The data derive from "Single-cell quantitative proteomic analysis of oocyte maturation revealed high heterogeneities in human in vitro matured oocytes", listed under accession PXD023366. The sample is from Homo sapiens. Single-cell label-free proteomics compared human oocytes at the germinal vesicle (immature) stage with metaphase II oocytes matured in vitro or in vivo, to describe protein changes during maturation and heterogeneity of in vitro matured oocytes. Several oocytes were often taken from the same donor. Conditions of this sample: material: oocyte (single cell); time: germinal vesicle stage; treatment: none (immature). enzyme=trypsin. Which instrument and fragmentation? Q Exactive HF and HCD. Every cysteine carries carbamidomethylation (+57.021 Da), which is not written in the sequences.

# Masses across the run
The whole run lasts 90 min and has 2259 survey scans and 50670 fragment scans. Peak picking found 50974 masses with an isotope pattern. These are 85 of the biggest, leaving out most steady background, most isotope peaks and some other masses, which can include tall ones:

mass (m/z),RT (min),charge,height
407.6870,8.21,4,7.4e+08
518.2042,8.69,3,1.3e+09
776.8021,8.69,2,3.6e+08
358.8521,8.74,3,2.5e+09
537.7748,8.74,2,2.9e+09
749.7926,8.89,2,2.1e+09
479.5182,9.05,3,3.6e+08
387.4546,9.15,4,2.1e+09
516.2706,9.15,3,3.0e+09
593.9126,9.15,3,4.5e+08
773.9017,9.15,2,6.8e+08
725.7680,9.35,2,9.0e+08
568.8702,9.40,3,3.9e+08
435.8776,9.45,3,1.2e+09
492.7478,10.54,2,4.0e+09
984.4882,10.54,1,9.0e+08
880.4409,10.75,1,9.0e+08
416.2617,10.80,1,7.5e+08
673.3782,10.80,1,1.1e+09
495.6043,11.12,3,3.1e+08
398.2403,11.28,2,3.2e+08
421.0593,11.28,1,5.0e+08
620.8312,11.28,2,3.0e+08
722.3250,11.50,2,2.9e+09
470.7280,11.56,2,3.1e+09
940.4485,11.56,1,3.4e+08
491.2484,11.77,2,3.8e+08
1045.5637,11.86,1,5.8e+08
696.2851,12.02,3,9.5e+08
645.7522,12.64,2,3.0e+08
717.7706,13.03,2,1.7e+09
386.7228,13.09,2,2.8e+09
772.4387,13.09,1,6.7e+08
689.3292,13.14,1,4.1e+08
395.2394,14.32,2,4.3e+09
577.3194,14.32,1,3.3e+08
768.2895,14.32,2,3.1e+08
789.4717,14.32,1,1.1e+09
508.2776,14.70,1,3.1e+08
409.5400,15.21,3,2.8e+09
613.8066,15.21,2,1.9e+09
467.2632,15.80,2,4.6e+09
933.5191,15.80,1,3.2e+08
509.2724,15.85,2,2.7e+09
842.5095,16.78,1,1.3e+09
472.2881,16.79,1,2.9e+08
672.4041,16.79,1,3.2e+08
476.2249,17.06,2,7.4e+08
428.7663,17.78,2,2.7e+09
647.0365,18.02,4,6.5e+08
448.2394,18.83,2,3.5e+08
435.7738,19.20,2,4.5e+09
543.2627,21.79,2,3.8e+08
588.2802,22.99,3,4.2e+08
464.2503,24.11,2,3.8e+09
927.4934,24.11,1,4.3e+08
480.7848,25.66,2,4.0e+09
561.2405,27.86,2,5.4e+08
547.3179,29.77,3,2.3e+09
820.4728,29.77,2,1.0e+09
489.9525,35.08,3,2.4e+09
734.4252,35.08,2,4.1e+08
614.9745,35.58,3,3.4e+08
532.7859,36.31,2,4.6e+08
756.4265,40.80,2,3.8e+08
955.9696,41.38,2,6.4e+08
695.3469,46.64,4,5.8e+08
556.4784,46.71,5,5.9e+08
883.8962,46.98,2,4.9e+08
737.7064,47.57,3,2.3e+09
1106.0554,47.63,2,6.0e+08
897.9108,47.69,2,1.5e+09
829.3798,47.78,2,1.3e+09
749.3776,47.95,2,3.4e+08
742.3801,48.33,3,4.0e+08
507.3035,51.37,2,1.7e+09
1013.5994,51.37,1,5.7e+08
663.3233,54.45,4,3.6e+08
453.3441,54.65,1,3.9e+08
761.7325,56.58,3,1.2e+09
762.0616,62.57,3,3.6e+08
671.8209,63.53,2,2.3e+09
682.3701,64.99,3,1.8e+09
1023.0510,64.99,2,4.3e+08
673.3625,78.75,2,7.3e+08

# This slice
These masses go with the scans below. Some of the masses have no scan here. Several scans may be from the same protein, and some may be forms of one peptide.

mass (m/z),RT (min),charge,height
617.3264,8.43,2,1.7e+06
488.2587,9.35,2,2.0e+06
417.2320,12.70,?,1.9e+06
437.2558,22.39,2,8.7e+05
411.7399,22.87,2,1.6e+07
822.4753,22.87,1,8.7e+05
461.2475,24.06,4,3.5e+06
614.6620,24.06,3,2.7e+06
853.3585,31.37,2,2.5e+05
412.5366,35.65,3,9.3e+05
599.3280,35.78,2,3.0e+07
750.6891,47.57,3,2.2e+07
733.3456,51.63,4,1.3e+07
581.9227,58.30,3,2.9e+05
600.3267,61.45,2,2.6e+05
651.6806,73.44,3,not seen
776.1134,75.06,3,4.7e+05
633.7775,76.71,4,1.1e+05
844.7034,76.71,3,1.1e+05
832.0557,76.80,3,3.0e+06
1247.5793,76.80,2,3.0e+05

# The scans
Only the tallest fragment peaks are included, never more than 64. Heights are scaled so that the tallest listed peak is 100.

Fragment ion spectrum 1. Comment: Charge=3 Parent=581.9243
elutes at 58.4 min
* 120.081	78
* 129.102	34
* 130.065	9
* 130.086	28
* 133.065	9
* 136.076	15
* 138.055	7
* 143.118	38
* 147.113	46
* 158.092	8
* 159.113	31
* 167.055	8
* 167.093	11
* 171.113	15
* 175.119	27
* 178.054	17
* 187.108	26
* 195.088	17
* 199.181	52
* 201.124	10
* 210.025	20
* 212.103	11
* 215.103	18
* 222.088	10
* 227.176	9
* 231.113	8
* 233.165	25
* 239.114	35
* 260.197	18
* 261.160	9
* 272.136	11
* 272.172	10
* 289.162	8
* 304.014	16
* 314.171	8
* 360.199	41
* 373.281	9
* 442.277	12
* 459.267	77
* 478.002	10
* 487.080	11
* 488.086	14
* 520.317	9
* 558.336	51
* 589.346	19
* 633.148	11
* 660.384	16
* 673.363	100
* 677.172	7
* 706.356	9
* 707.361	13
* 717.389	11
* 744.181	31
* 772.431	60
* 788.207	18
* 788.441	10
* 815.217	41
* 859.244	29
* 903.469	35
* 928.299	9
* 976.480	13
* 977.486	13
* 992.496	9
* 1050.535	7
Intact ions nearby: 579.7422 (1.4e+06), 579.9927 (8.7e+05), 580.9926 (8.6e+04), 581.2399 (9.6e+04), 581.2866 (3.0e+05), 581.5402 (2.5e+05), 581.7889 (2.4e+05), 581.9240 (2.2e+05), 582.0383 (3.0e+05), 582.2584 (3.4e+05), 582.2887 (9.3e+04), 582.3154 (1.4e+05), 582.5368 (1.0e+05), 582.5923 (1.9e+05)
Fragment ions: y6 673.363 | imm(F) 120.081 | y4 459.267 | y7 772.431 | y5 558.336 | y3 360.199 | b8 859.244 | y1 175.119 | b7 788.207 | y2-17 272.136 | y1-17 158.092 | internal-VDV 314.171 | y2 289.162
Call: GFGTDEQAIVDVVANR + an iron(III) ion in place of three protons (+52.911 Da) (site open) (confidence 0.90)
From: Annexin A7 (ANXA7, P20073)

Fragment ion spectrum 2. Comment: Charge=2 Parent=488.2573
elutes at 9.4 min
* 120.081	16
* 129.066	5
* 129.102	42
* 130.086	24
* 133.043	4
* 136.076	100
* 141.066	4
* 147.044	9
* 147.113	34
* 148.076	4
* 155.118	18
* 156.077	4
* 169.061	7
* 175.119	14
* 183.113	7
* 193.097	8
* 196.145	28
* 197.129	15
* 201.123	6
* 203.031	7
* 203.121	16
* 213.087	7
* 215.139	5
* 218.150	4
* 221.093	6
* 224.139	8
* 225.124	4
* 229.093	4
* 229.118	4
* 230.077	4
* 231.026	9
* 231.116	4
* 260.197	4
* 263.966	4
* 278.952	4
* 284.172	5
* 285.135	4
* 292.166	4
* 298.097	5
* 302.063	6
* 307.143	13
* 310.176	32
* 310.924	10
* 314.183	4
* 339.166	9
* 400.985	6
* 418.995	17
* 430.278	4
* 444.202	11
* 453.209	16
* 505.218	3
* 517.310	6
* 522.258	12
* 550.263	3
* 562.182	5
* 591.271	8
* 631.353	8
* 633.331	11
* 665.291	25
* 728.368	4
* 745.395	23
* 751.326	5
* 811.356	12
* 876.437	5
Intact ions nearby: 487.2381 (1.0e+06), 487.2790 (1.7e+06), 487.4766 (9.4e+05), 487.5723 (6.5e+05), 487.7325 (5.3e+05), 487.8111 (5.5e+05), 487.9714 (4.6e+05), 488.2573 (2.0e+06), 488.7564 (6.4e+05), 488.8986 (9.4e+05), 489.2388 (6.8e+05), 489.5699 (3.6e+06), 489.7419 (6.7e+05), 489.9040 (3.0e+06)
Fragment ions: y7 745.395 | a2 203.121 | y1 175.119 | y6 631.353 | y5 517.310 | y8 876.437 | y7-17 728.368 | y4 430.278 | b2 231.116
Call: VMNNSAALR (confidence 0.90)
From: Zona pellucida sperm-binding protein 2 (ZP2, Q05996)

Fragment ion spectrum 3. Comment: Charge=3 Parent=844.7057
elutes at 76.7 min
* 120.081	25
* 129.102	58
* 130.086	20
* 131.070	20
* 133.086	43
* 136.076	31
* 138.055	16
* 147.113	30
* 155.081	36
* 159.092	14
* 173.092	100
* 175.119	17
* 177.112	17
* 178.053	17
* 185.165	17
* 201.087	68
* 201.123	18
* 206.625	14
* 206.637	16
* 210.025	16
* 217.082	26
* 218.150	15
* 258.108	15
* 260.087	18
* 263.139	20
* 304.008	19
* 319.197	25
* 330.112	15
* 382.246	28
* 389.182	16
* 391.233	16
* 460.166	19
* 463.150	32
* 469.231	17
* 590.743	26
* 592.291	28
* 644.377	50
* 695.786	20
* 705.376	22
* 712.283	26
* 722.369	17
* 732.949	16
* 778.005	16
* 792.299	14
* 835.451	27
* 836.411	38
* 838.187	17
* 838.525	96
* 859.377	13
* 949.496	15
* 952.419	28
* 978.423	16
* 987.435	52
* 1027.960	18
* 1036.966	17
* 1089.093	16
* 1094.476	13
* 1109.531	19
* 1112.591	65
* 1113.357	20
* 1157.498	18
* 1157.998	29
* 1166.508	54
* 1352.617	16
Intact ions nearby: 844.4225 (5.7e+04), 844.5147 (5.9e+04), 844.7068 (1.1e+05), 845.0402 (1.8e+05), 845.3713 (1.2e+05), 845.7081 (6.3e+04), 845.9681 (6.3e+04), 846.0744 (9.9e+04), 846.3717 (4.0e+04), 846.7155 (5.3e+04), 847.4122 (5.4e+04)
Fragment ions: a2 173.092 | b2 201.087 | y1-18 129.102 | y23^2 1166.508 | y19^2 987.435 | y8 836.411 | y1 147.113 | y23-17^2 1157.998 | y6 592.291 | y3 319.197 | y7 705.376 | y1-17 130.086 | b5 460.166 | y10 1109.531 | internal-GSD 260.087 | y2-17 201.123 | y23-18^2 1157.498 | y20-18^2 1027.960 | y20^2 1036.966 | y23^3 778.005 | y19-18^2 978.423 | internal-MLSG 389.182 | y13 1352.617 | y2 218.150 | y9 949.496 | b3 258.108 | y21^2 1094.476 | y16^2 859.377
Call: AEGSDVANAVLDGADCIMLSGETAK, carrying a potassium ion in place of a proton (+37.956 Da) at an undetermined site (confidence 0.90)
From: Pyruvate kinase PKM (PKM, P14618)

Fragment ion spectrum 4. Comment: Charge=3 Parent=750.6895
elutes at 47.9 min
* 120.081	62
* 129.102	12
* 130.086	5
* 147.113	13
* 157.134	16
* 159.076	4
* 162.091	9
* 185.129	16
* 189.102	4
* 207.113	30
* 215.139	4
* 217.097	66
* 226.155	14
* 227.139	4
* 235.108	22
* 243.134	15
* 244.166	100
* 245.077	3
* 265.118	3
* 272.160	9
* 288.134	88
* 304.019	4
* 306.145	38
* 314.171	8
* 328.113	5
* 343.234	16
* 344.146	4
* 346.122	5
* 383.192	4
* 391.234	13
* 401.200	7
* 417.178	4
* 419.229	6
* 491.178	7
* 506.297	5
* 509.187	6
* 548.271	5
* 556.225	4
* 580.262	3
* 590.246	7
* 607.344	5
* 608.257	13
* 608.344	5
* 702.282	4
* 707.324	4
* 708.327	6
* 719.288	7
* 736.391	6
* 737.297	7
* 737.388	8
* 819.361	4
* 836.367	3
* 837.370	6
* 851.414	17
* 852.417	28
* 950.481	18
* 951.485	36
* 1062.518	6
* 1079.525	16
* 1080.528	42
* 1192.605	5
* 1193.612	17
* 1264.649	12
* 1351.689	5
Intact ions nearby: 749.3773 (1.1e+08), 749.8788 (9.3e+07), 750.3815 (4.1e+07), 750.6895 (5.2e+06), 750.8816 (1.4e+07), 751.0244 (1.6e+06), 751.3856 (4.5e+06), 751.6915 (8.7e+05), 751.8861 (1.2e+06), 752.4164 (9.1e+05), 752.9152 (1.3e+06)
Fragment ions: no ion series assigned
Call: unassigned

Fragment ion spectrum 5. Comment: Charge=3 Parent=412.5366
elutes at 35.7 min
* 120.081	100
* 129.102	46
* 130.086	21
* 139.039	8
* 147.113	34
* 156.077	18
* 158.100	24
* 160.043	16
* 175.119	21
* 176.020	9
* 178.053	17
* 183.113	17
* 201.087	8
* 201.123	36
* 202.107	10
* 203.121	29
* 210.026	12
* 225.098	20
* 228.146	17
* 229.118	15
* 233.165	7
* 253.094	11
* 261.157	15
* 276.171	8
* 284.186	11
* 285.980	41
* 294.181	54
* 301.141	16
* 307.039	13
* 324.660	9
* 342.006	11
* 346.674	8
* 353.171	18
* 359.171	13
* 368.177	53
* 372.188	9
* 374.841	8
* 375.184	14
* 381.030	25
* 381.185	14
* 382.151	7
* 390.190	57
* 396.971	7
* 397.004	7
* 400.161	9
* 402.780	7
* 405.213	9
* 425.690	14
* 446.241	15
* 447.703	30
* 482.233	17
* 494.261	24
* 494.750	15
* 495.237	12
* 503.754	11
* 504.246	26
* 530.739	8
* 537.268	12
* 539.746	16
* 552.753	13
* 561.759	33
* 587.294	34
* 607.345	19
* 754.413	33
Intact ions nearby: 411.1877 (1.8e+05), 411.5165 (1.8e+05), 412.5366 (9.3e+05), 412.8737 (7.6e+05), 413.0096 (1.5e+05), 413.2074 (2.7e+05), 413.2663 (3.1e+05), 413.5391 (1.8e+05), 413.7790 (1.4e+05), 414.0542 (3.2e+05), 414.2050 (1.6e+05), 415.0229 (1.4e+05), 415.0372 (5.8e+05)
Fragment ions: no ion series assigned
Call: unknown

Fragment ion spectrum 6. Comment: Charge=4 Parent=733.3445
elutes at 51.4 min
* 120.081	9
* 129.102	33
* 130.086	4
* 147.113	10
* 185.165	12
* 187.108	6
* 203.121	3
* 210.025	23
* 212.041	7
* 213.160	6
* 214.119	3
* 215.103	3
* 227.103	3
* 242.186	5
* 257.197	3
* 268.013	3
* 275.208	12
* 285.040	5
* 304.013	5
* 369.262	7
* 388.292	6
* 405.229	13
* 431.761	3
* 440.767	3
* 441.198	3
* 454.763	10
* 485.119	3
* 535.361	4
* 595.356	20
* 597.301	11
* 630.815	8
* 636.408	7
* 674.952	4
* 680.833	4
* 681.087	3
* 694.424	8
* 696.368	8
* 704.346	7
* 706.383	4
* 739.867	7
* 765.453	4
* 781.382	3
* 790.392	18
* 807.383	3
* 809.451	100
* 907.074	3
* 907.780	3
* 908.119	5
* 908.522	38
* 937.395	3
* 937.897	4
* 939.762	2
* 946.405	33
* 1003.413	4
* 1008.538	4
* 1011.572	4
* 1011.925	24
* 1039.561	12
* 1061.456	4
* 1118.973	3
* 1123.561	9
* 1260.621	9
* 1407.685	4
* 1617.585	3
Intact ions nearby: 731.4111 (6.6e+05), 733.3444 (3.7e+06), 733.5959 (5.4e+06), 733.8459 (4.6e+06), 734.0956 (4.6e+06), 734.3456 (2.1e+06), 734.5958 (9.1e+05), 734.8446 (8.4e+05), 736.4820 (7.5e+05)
Fragment ions: no ion series assigned
Call: not identified

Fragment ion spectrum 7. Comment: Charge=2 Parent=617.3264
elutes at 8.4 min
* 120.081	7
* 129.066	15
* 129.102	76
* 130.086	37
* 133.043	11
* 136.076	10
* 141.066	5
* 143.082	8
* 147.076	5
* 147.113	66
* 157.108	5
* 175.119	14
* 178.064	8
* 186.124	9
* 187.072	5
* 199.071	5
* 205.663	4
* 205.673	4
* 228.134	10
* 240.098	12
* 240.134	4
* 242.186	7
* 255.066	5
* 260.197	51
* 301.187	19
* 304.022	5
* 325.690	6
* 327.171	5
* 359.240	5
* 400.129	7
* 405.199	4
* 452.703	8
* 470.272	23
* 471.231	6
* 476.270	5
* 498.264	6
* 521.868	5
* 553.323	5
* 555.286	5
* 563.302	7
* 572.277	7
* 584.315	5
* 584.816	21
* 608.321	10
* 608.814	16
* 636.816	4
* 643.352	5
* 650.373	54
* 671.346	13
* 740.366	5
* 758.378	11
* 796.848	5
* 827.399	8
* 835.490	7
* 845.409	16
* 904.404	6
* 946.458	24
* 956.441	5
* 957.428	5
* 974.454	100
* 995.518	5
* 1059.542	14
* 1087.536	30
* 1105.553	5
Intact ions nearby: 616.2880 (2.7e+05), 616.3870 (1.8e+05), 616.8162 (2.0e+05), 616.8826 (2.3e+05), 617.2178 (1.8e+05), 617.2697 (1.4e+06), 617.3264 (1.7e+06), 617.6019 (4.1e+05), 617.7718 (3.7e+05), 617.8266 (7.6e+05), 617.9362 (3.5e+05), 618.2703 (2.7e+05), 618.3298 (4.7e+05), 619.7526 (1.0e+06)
Fragment ions: b9 974.454 | y1-18 129.102 | y1 147.113 | y2 260.197 | y1-17 130.086 | b10 1087.536 | a9 946.458 | precursor-17^2 608.814 | b8 845.409 | a10 1059.542 | b6 671.346 | b7 758.378 | precursor-18^2 608.321 | b8-18 827.399 | y2-18 242.186 | b5 572.277 | y5 563.302 | b4 471.231 | b9-17 957.428 | b6-18^2 327.171 | b9-18 956.441 | b7-18 740.366 | a6 643.352 | y4 476.270
Call: RGQETVSSELK (confidence 0.99)
From: Growth/differentiation factor 9 (GDF9, O60383)

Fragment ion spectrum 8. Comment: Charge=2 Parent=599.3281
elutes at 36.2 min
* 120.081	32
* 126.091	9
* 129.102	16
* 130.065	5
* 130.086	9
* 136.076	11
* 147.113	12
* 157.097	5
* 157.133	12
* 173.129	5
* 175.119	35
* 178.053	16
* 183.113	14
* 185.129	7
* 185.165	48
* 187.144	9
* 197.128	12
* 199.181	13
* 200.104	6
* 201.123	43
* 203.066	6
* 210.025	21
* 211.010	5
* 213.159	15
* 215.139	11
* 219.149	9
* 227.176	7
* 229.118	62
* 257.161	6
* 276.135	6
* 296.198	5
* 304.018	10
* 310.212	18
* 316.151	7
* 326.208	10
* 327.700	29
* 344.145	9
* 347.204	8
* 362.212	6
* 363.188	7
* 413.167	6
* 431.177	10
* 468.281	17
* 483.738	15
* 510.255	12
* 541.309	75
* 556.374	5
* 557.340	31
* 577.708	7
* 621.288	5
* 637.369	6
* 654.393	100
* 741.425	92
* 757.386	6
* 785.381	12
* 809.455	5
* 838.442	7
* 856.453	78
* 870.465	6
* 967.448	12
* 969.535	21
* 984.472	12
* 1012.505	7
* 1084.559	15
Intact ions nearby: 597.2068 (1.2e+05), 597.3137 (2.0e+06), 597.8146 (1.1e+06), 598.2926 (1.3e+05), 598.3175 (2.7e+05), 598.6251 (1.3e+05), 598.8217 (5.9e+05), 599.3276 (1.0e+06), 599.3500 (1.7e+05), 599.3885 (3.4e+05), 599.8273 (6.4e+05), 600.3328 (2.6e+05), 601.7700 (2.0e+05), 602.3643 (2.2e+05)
Fragment ions: y6 654.393 | y7 741.425 | y8 856.453 | b2 229.118 | a2 201.123 | y1 175.119 | y5 557.340 | y6^2 327.700 | y9 969.535 | y10 1084.559 | internal-IT-18 197.128 | internal-IT 215.139 | internal-DIDS 431.177 | internal-DID 344.145 | internal-IT-28 187.144 | y3 347.204 | y8-18 838.442 | internal-IDS 316.151 | y6-17 637.369 | internal-DS 203.066 | y7-18^2 362.212
Call: LDIDSPPITAR (confidence 0.99)
From: Pyruvate kinase PKM (PKM, P14618)
Likely also present: LVQAFQFTDK (2+), giving y1 147.113 | b2 213.159 | y3 363.188 | y4 510.255 | y6 785.381 | y8 984.472

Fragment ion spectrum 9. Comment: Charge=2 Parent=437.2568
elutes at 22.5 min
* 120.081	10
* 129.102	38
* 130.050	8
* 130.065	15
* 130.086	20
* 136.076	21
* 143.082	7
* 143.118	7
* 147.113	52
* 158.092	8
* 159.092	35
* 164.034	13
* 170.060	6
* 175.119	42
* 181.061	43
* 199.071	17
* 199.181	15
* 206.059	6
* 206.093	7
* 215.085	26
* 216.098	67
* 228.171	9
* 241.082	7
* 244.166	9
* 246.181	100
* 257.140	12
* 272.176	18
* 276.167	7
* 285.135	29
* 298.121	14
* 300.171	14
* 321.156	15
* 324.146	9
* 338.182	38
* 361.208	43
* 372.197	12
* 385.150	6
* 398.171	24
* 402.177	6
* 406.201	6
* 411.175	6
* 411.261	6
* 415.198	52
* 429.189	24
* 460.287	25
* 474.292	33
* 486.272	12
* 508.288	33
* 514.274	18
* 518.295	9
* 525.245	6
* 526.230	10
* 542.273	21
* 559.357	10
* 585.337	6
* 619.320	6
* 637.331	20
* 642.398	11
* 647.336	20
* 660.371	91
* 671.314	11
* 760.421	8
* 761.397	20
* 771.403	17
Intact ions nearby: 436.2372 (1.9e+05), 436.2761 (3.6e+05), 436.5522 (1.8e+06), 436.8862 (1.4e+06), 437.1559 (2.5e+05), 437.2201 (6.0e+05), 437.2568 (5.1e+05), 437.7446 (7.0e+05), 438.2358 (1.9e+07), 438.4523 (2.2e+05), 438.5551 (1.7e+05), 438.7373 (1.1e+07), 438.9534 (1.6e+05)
Fragment ions: y2 246.181 | y1 147.113 | y3 361.208 | y1-18 129.102 | y1-17 130.086 | b2 228.171
Call: KVDLGDVK (confidence 0.50) or LLELETR (confidence 0.25) or anything else (confidence 0.25)
From: F-box only protein 30 (FBXO30, Q8TB52), if the peptide is right

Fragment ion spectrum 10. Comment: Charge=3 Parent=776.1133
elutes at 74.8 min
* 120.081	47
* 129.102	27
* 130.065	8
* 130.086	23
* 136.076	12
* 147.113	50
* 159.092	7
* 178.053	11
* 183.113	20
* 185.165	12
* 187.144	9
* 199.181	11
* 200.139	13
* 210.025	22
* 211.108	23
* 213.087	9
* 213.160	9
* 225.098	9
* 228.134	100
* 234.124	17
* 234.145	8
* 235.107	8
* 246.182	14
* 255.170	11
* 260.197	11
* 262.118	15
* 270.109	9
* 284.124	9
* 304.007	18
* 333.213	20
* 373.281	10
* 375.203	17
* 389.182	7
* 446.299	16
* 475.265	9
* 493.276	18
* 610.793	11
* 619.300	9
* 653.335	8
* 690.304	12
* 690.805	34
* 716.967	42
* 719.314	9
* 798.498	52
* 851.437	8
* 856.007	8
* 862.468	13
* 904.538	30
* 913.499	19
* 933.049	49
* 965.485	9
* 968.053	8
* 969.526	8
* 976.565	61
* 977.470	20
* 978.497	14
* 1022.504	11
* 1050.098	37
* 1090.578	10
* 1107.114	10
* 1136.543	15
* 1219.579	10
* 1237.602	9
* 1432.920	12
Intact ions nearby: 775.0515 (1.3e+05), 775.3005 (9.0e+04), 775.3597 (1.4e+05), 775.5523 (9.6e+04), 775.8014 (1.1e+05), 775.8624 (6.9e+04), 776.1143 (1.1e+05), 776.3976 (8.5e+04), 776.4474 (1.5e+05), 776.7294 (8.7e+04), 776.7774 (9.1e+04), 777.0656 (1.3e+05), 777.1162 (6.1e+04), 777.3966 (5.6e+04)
Fragment ions: b2 228.134 | y18^2 976.565 | y14^2 798.498 | y1 147.113 | y17^2 933.049 | imm(F) 120.081 | y13^2 716.967 | y19^2 1050.098 | y16^2 904.538 | y1-18 129.102 | y1-17 130.086 | b2-17 211.108 | y3 333.213 | b3 375.203 | internal-NF-28 234.124 | y4 446.299 | internal-NF 262.118 | y2 246.182 | a2 200.139 | imm(Y) 136.076 | y13 1432.920 | y20^2 1107.114 | internal-PD 213.087 | internal-GPD 270.109 | y18-17^2 968.053 | y15^2 856.007 | internal-FS 235.107 | internal-FSGP 389.182
Call: INFSGPDYPSIRPPILILSVK (confidence 0.99)
From: Poly(A)-specific ribonuclease PNLDC1 (PNLDC1, Q8NA58)

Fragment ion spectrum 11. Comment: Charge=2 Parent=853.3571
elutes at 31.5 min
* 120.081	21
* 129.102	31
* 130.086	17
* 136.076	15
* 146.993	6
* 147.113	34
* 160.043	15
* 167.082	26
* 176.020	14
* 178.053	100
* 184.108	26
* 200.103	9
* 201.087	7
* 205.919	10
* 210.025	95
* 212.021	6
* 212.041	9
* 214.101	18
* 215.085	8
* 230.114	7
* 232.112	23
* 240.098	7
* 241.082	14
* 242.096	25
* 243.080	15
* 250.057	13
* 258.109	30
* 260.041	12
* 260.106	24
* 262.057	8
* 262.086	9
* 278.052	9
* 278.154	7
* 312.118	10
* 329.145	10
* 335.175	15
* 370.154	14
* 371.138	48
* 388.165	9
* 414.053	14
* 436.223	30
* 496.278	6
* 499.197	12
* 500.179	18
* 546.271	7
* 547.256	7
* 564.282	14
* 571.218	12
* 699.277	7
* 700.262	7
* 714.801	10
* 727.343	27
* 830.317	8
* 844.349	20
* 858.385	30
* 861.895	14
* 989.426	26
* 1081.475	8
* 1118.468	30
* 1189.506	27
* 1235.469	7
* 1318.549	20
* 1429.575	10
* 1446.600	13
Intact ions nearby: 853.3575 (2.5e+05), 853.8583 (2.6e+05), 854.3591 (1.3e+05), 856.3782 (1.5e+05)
Fragment ions: b3-17 371.138 | y1 147.113 | y1-18 129.102 | y7 858.385 | y4 436.223 | internal-QE 258.109 | y9 1118.468 | y10 1189.506 | y6 727.343 | y8 989.426 | b2-18 242.096 | b2 260.106 | a2 232.112 | y11 1318.549 | precursor-18^2 844.349 | b4-17 500.179 | y1-17 130.086 | imm(Y) 136.076 | y3 335.175 | b2-17 243.080 | b3-18 370.154 | y5 564.282 | y12 1446.600 | b4-18 499.197 | b5-17 571.218 | internal-QEA 329.145 | y12-18^2 714.801 | y12-17 1429.575 | b3 388.165 | b7-18 830.317 | internal-QE-18 240.098 | internal-EA 201.087 | b6-18 699.277 | y5-18 546.271 | internal-QT 230.114 | y2 278.154 | b6-17 700.262 | y5-17 547.256
Call: QMQEAEMMYQTGMK (confidence 0.99)
From: Protein sel-1 homolog 1 (SEL1L, Q9UBV2)

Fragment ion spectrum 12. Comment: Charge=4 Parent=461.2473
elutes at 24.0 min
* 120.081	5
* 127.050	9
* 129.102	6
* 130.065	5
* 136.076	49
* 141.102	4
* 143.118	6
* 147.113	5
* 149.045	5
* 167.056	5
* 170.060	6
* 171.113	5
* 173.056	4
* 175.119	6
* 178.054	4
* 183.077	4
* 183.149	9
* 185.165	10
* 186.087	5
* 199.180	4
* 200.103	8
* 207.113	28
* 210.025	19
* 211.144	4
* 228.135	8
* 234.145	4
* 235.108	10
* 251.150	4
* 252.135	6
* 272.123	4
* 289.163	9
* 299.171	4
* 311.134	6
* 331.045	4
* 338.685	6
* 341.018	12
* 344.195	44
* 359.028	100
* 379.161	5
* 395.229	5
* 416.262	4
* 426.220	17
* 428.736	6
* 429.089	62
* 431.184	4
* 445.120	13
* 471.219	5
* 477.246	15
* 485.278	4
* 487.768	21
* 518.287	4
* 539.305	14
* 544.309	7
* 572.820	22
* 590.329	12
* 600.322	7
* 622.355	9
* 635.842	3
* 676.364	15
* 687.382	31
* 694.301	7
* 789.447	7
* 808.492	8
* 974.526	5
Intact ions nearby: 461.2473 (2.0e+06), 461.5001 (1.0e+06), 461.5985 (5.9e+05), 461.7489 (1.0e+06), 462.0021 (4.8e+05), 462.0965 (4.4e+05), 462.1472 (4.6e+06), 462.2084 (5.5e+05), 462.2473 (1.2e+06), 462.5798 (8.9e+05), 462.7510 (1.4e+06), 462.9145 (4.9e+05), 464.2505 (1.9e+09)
Fragment ions: y11^2 572.820 | y9^2 487.768 | y4 426.220 | y6 676.364 | y5 539.305 | y12^2 622.355 | y3 289.163 | internal-GLG 228.135 | y7 789.447 | y10^2 544.309 | y1 175.119 | y6^2 338.685 | y7^2 395.229 | b5 471.219 | y9 974.526 | b3 272.123 | internal-VQA 299.171 | b2 173.056
Call: GDVQAQVGLGQLHLHGGR (confidence 0.99)
From: Protein sel-1 homolog 1 (SEL1L, Q9UBV2)

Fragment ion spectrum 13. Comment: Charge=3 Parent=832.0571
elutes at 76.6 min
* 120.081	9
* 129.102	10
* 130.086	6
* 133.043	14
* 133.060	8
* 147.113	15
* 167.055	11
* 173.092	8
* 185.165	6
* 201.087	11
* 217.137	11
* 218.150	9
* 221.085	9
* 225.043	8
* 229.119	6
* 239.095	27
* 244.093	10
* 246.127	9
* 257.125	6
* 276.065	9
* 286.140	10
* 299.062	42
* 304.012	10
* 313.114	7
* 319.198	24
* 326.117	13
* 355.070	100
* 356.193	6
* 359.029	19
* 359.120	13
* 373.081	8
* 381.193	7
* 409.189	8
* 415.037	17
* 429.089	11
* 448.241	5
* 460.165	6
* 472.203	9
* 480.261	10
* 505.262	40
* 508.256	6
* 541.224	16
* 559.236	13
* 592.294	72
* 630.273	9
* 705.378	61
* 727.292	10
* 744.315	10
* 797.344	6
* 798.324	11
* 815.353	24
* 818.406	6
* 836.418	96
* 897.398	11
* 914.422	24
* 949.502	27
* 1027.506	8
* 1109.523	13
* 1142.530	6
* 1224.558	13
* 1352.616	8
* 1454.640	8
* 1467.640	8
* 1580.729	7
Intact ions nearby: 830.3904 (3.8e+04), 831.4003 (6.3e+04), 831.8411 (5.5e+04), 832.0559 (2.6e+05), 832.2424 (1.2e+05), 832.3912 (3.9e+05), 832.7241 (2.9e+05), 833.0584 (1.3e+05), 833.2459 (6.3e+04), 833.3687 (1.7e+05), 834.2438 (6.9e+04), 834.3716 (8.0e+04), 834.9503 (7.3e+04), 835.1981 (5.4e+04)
Compared with scan 3, this peptide measures about 37.95 Da lighter. Shared peaks include scan 3's y2, y3, y6, y7, y8, y9, y10 and y13.
Fragment ions: y8 836.418 | y6 592.294 | y7 705.378 | y5 505.262 | y9 949.502 | b10 914.422 | b9 815.353 | y3 319.198 | b6-18 541.224 | y1 147.113 | imm(C(cam)) 133.043 | b6 559.236 | internal-DGAD 359.120 | y11 1224.558 | y10 1109.523 | b9-17 798.324 | b10-17 897.398 | b2 201.087 | internal-DGA 244.093 | internal-DVA 286.140 | b8 744.315 | b8-17 727.292 | y1-18 129.102 | y2 218.150 | b7 630.273 | internal-DC 276.065 | b11 1027.506 | a2 173.092 | y13 1352.616 | y14 1467.640 | y15 1580.729 | internal-LD 229.119 | b5 460.165 | y1-17 130.086 | y8-18 818.406 | internal-ANA 257.125 | internal-VANA 356.193 | b12 1142.530 | b9-18 797.344 | y4 448.241
Call: AEGSDVANAVLDGADCIMLSGETAK (confidence 0.99)
From: Pyruvate kinase PKM (PKM, P14618)

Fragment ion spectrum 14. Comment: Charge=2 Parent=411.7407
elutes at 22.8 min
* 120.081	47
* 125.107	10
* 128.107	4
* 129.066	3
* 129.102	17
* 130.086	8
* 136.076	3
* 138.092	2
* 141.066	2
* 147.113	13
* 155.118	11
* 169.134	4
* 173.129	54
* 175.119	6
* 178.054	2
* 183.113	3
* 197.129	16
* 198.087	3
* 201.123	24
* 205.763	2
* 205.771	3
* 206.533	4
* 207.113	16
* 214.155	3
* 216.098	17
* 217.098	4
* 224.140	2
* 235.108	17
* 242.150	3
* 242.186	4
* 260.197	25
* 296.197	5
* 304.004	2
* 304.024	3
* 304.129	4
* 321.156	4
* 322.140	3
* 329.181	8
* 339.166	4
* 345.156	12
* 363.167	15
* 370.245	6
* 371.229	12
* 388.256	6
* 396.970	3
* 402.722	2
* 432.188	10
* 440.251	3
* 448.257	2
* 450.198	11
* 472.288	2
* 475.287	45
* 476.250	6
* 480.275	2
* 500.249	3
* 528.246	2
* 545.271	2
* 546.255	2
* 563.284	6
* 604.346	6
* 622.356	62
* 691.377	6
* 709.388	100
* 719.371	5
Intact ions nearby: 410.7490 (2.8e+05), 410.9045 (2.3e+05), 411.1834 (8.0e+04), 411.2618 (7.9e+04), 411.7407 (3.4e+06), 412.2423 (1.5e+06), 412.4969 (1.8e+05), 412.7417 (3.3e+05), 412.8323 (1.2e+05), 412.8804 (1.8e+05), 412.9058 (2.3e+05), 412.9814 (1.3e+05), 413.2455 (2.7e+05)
Fragment ions: y6 709.388 | y5 622.356 | a2 173.129 | imm(F) 120.081 | y4 475.287 | y2 260.197 | b2 201.123 | internal-SF 235.108 | internal-SQ 216.098 | y1-18 129.102 | internal-SF-28 207.113 | internal-FSQ 363.167 | y1 147.113 | y3-17 371.229 | internal-FSQ-18 345.156 | internal-SFSQ 450.198 | internal-SQL 329.181 | y1-17 130.086 | y3-18 370.245 | b5 563.284 | y5-18 604.346 | y6-18 691.377 | internal-FSQL 476.250 | y3 388.256 | y2-18 242.186 | internal-SF-18 217.098 | internal-SFS-18 304.129 | internal-SQ-18 198.087 | b2-18 183.113 | internal-SFS 322.140 | internal-QL-28 214.155 | internal-QL 242.150 | b5-18 545.271 | b5-17 546.255
Call: LSFSQLK (confidence 0.99)
From: Growth/differentiation factor 9 (GDF9, O60383)

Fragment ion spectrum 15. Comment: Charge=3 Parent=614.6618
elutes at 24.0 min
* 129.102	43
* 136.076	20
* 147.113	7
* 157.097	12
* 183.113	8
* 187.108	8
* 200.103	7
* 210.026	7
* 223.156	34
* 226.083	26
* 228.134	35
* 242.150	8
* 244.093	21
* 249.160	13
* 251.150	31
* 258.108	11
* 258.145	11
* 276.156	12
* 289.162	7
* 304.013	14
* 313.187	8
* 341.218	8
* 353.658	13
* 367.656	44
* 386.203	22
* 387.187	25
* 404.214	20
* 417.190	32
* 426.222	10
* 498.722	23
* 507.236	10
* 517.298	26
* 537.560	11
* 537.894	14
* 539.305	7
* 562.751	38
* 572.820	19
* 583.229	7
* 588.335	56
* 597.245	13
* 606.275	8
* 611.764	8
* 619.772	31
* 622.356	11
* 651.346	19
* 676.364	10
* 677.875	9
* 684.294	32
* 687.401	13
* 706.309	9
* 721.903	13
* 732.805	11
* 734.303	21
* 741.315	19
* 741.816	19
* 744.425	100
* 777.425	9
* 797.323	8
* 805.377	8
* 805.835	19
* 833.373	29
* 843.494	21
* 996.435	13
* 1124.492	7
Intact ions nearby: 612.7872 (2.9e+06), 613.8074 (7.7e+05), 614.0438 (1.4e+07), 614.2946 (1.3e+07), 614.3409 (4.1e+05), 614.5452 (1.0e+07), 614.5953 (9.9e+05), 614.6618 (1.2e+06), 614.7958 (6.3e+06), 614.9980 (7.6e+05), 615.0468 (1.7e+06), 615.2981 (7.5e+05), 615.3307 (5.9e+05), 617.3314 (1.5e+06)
Same neutral mass as scan 12, at another charge and at about the same time. The peaks in common include that scan's y3, y4, y5, y6, y11^2 and y12^2.
Fragment ions: y11^2 572.820 | y14^2 721.903 | y12^2 622.356 | y6 676.364 | y4 426.222 | y13-17^2 677.875 | y5 539.305 | y3 289.162
Call: GDVQAQVGLGQLHLHGGR (confidence 0.90)
From: Protein sel-1 homolog 1 (SEL1L, Q9UBV2)
Likely also present: HIDCAHVYQNENEVGVAIQEK (4+), giving y1 147.113 | b2 251.150 | y2 276.156 | y3 404.214 | y4 517.298 | y5 588.335 | b5 597.245 | y6 687.401 | b6 734.303 | y7 744.425 | b7 833.373 | y8 843.494 | b8 996.435 | b9 1124.492

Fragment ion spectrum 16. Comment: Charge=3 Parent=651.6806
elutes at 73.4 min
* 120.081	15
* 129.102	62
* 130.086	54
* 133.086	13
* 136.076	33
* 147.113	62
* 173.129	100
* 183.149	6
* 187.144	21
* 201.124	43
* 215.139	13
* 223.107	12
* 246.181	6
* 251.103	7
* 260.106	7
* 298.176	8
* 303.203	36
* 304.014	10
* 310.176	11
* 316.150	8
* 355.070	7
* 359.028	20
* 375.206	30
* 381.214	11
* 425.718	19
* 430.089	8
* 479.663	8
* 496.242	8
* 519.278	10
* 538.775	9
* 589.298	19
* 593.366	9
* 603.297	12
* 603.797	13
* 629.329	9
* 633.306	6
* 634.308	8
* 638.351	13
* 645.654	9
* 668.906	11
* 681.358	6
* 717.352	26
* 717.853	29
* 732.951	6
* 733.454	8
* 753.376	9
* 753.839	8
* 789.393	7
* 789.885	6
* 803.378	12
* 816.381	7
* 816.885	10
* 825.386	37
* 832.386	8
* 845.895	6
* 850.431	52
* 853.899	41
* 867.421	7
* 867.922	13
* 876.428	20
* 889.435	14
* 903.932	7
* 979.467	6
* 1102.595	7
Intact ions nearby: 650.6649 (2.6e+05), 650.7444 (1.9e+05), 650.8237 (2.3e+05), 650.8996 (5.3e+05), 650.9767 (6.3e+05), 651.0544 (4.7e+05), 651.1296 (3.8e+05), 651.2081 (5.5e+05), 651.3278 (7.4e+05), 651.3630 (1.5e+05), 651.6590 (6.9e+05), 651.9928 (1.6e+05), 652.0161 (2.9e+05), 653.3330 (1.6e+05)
Fragment ions: y1 147.113 | y1-18 129.102 | y1-17 130.086 | y8 850.431 | imm(Y) 136.076 | y8^2 425.718 | y6 638.351 | a2 223.107 | y3 381.214 | y2 310.176 | y7 753.376 | b6-18 629.329 | internal-SPL 298.176 | b2 251.103 | y9 979.467
Call: YSPLSVLTIEPDGSIAYK (confidence 0.90)
From: Growth/differentiation factor 9 (GDF9, O60383)

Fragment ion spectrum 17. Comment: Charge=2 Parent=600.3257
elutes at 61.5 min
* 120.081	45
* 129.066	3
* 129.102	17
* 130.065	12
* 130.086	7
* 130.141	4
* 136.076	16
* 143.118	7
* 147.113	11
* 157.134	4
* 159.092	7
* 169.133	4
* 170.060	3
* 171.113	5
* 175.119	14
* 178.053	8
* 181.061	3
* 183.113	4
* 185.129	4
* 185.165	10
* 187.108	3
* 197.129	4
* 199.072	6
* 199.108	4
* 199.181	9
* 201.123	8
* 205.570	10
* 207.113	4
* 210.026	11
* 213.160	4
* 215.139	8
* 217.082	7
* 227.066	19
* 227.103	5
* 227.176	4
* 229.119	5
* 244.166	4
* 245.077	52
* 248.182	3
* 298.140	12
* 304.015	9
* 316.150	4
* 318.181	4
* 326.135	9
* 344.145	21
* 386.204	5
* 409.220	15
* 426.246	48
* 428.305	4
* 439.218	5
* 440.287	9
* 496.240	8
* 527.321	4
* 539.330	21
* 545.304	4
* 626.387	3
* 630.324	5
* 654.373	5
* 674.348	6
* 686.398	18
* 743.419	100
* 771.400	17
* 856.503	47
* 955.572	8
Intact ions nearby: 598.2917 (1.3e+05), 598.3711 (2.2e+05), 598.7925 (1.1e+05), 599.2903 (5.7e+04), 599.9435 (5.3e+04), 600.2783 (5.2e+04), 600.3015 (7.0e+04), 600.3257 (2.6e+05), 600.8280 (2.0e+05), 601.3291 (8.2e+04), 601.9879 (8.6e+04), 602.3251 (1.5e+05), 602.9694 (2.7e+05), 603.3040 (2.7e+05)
Fragment ions: y7 743.419 | b2 245.077 | y4 426.246 | y8 856.503 | imm(F) 120.081 | b3 344.145 | y5 539.330 | b2-18 227.066 | y6 686.398 | y4-17 409.220 | y1 175.119 | internal-VL-28 185.165 | b3-18 326.135 | y9 955.572 | b5-18 496.240 | internal-LG-28 143.118 | a2 217.082 | internal-LG 171.113 | b4-18 439.218 | internal-VL 213.160 | internal-LGF 318.181 | a3 316.150
Call: EDVLGFLPGPR (confidence 0.99)
From: Paralemmin-3 (PALM3, A6NDB9)

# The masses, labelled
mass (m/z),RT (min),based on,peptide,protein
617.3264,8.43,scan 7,RGQETVSSELK,GDF9
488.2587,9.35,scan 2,VMNNSAALR,ZP2
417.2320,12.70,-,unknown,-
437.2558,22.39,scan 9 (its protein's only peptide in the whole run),KVDLGDVK (uncertain),"FBXO30, if the peptide is right (rests on one peptide)"
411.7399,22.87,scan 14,LSFSQLK,GDF9
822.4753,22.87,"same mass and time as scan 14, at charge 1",LSFSQLK,GDF9
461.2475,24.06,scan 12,GDVQAQVGLGQLHLHGGR,SEL1L
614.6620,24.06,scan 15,GDVQAQVGLGQLHLHGGR,SEL1L
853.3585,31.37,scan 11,QMQEAEMMYQTGMK,SEL1L
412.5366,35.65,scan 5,unknown,-
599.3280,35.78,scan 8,LDIDSPPITAR,PKM
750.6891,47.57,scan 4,unknown,-
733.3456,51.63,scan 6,unknown,-
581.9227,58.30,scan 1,GFGTDEQAIVDVVANR with an iron(III) ion in place of three protons (+52.911 Da); the site is not settled,ANXA7
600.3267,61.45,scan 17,EDVLGFLPGPR,PALM3
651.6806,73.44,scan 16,YSPLSVLTIEPDGSIAYK,GDF9
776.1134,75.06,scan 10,INFSGPDYPSIRPPILILSVK,PNLDC1
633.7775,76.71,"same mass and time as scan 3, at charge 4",AEGSDVANAVLDGADCIMLSGETAK + a potassium ion in place of a proton (+37.956 Da) (site open),PKM
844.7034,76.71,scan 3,"AEGSDVANAVLDGADCIMLSGETAK and a potassium ion in place of a proton (+37.956 Da), position not fixed by the fragments",PKM
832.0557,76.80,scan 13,AEGSDVANAVLDGADCIMLSGETAK,PKM
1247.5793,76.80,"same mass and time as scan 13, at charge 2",AEGSDVANAVLDGADCIMLSGETAK,PKM

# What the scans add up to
- Scans 3, 8 and 13: 2 peptides of Pyruvate kinase PKM (PKM, P14618). These scans cover residues 33-43 and 343-367 of its 531 residues.
- Scans 7, 14 and 16: 3 peptides of Growth/differentiation factor 9 (GDF9, O60383). These scans cover residues 319-329, 360-366 and 424-441 of its 454 residues.
- Scans 11, 12 and 15: 2 peptides of Protein sel-1 homolog 1 (SEL1L, Q9UBV2). These scans cover residues 179-192 and 371-388 of its 794 residues.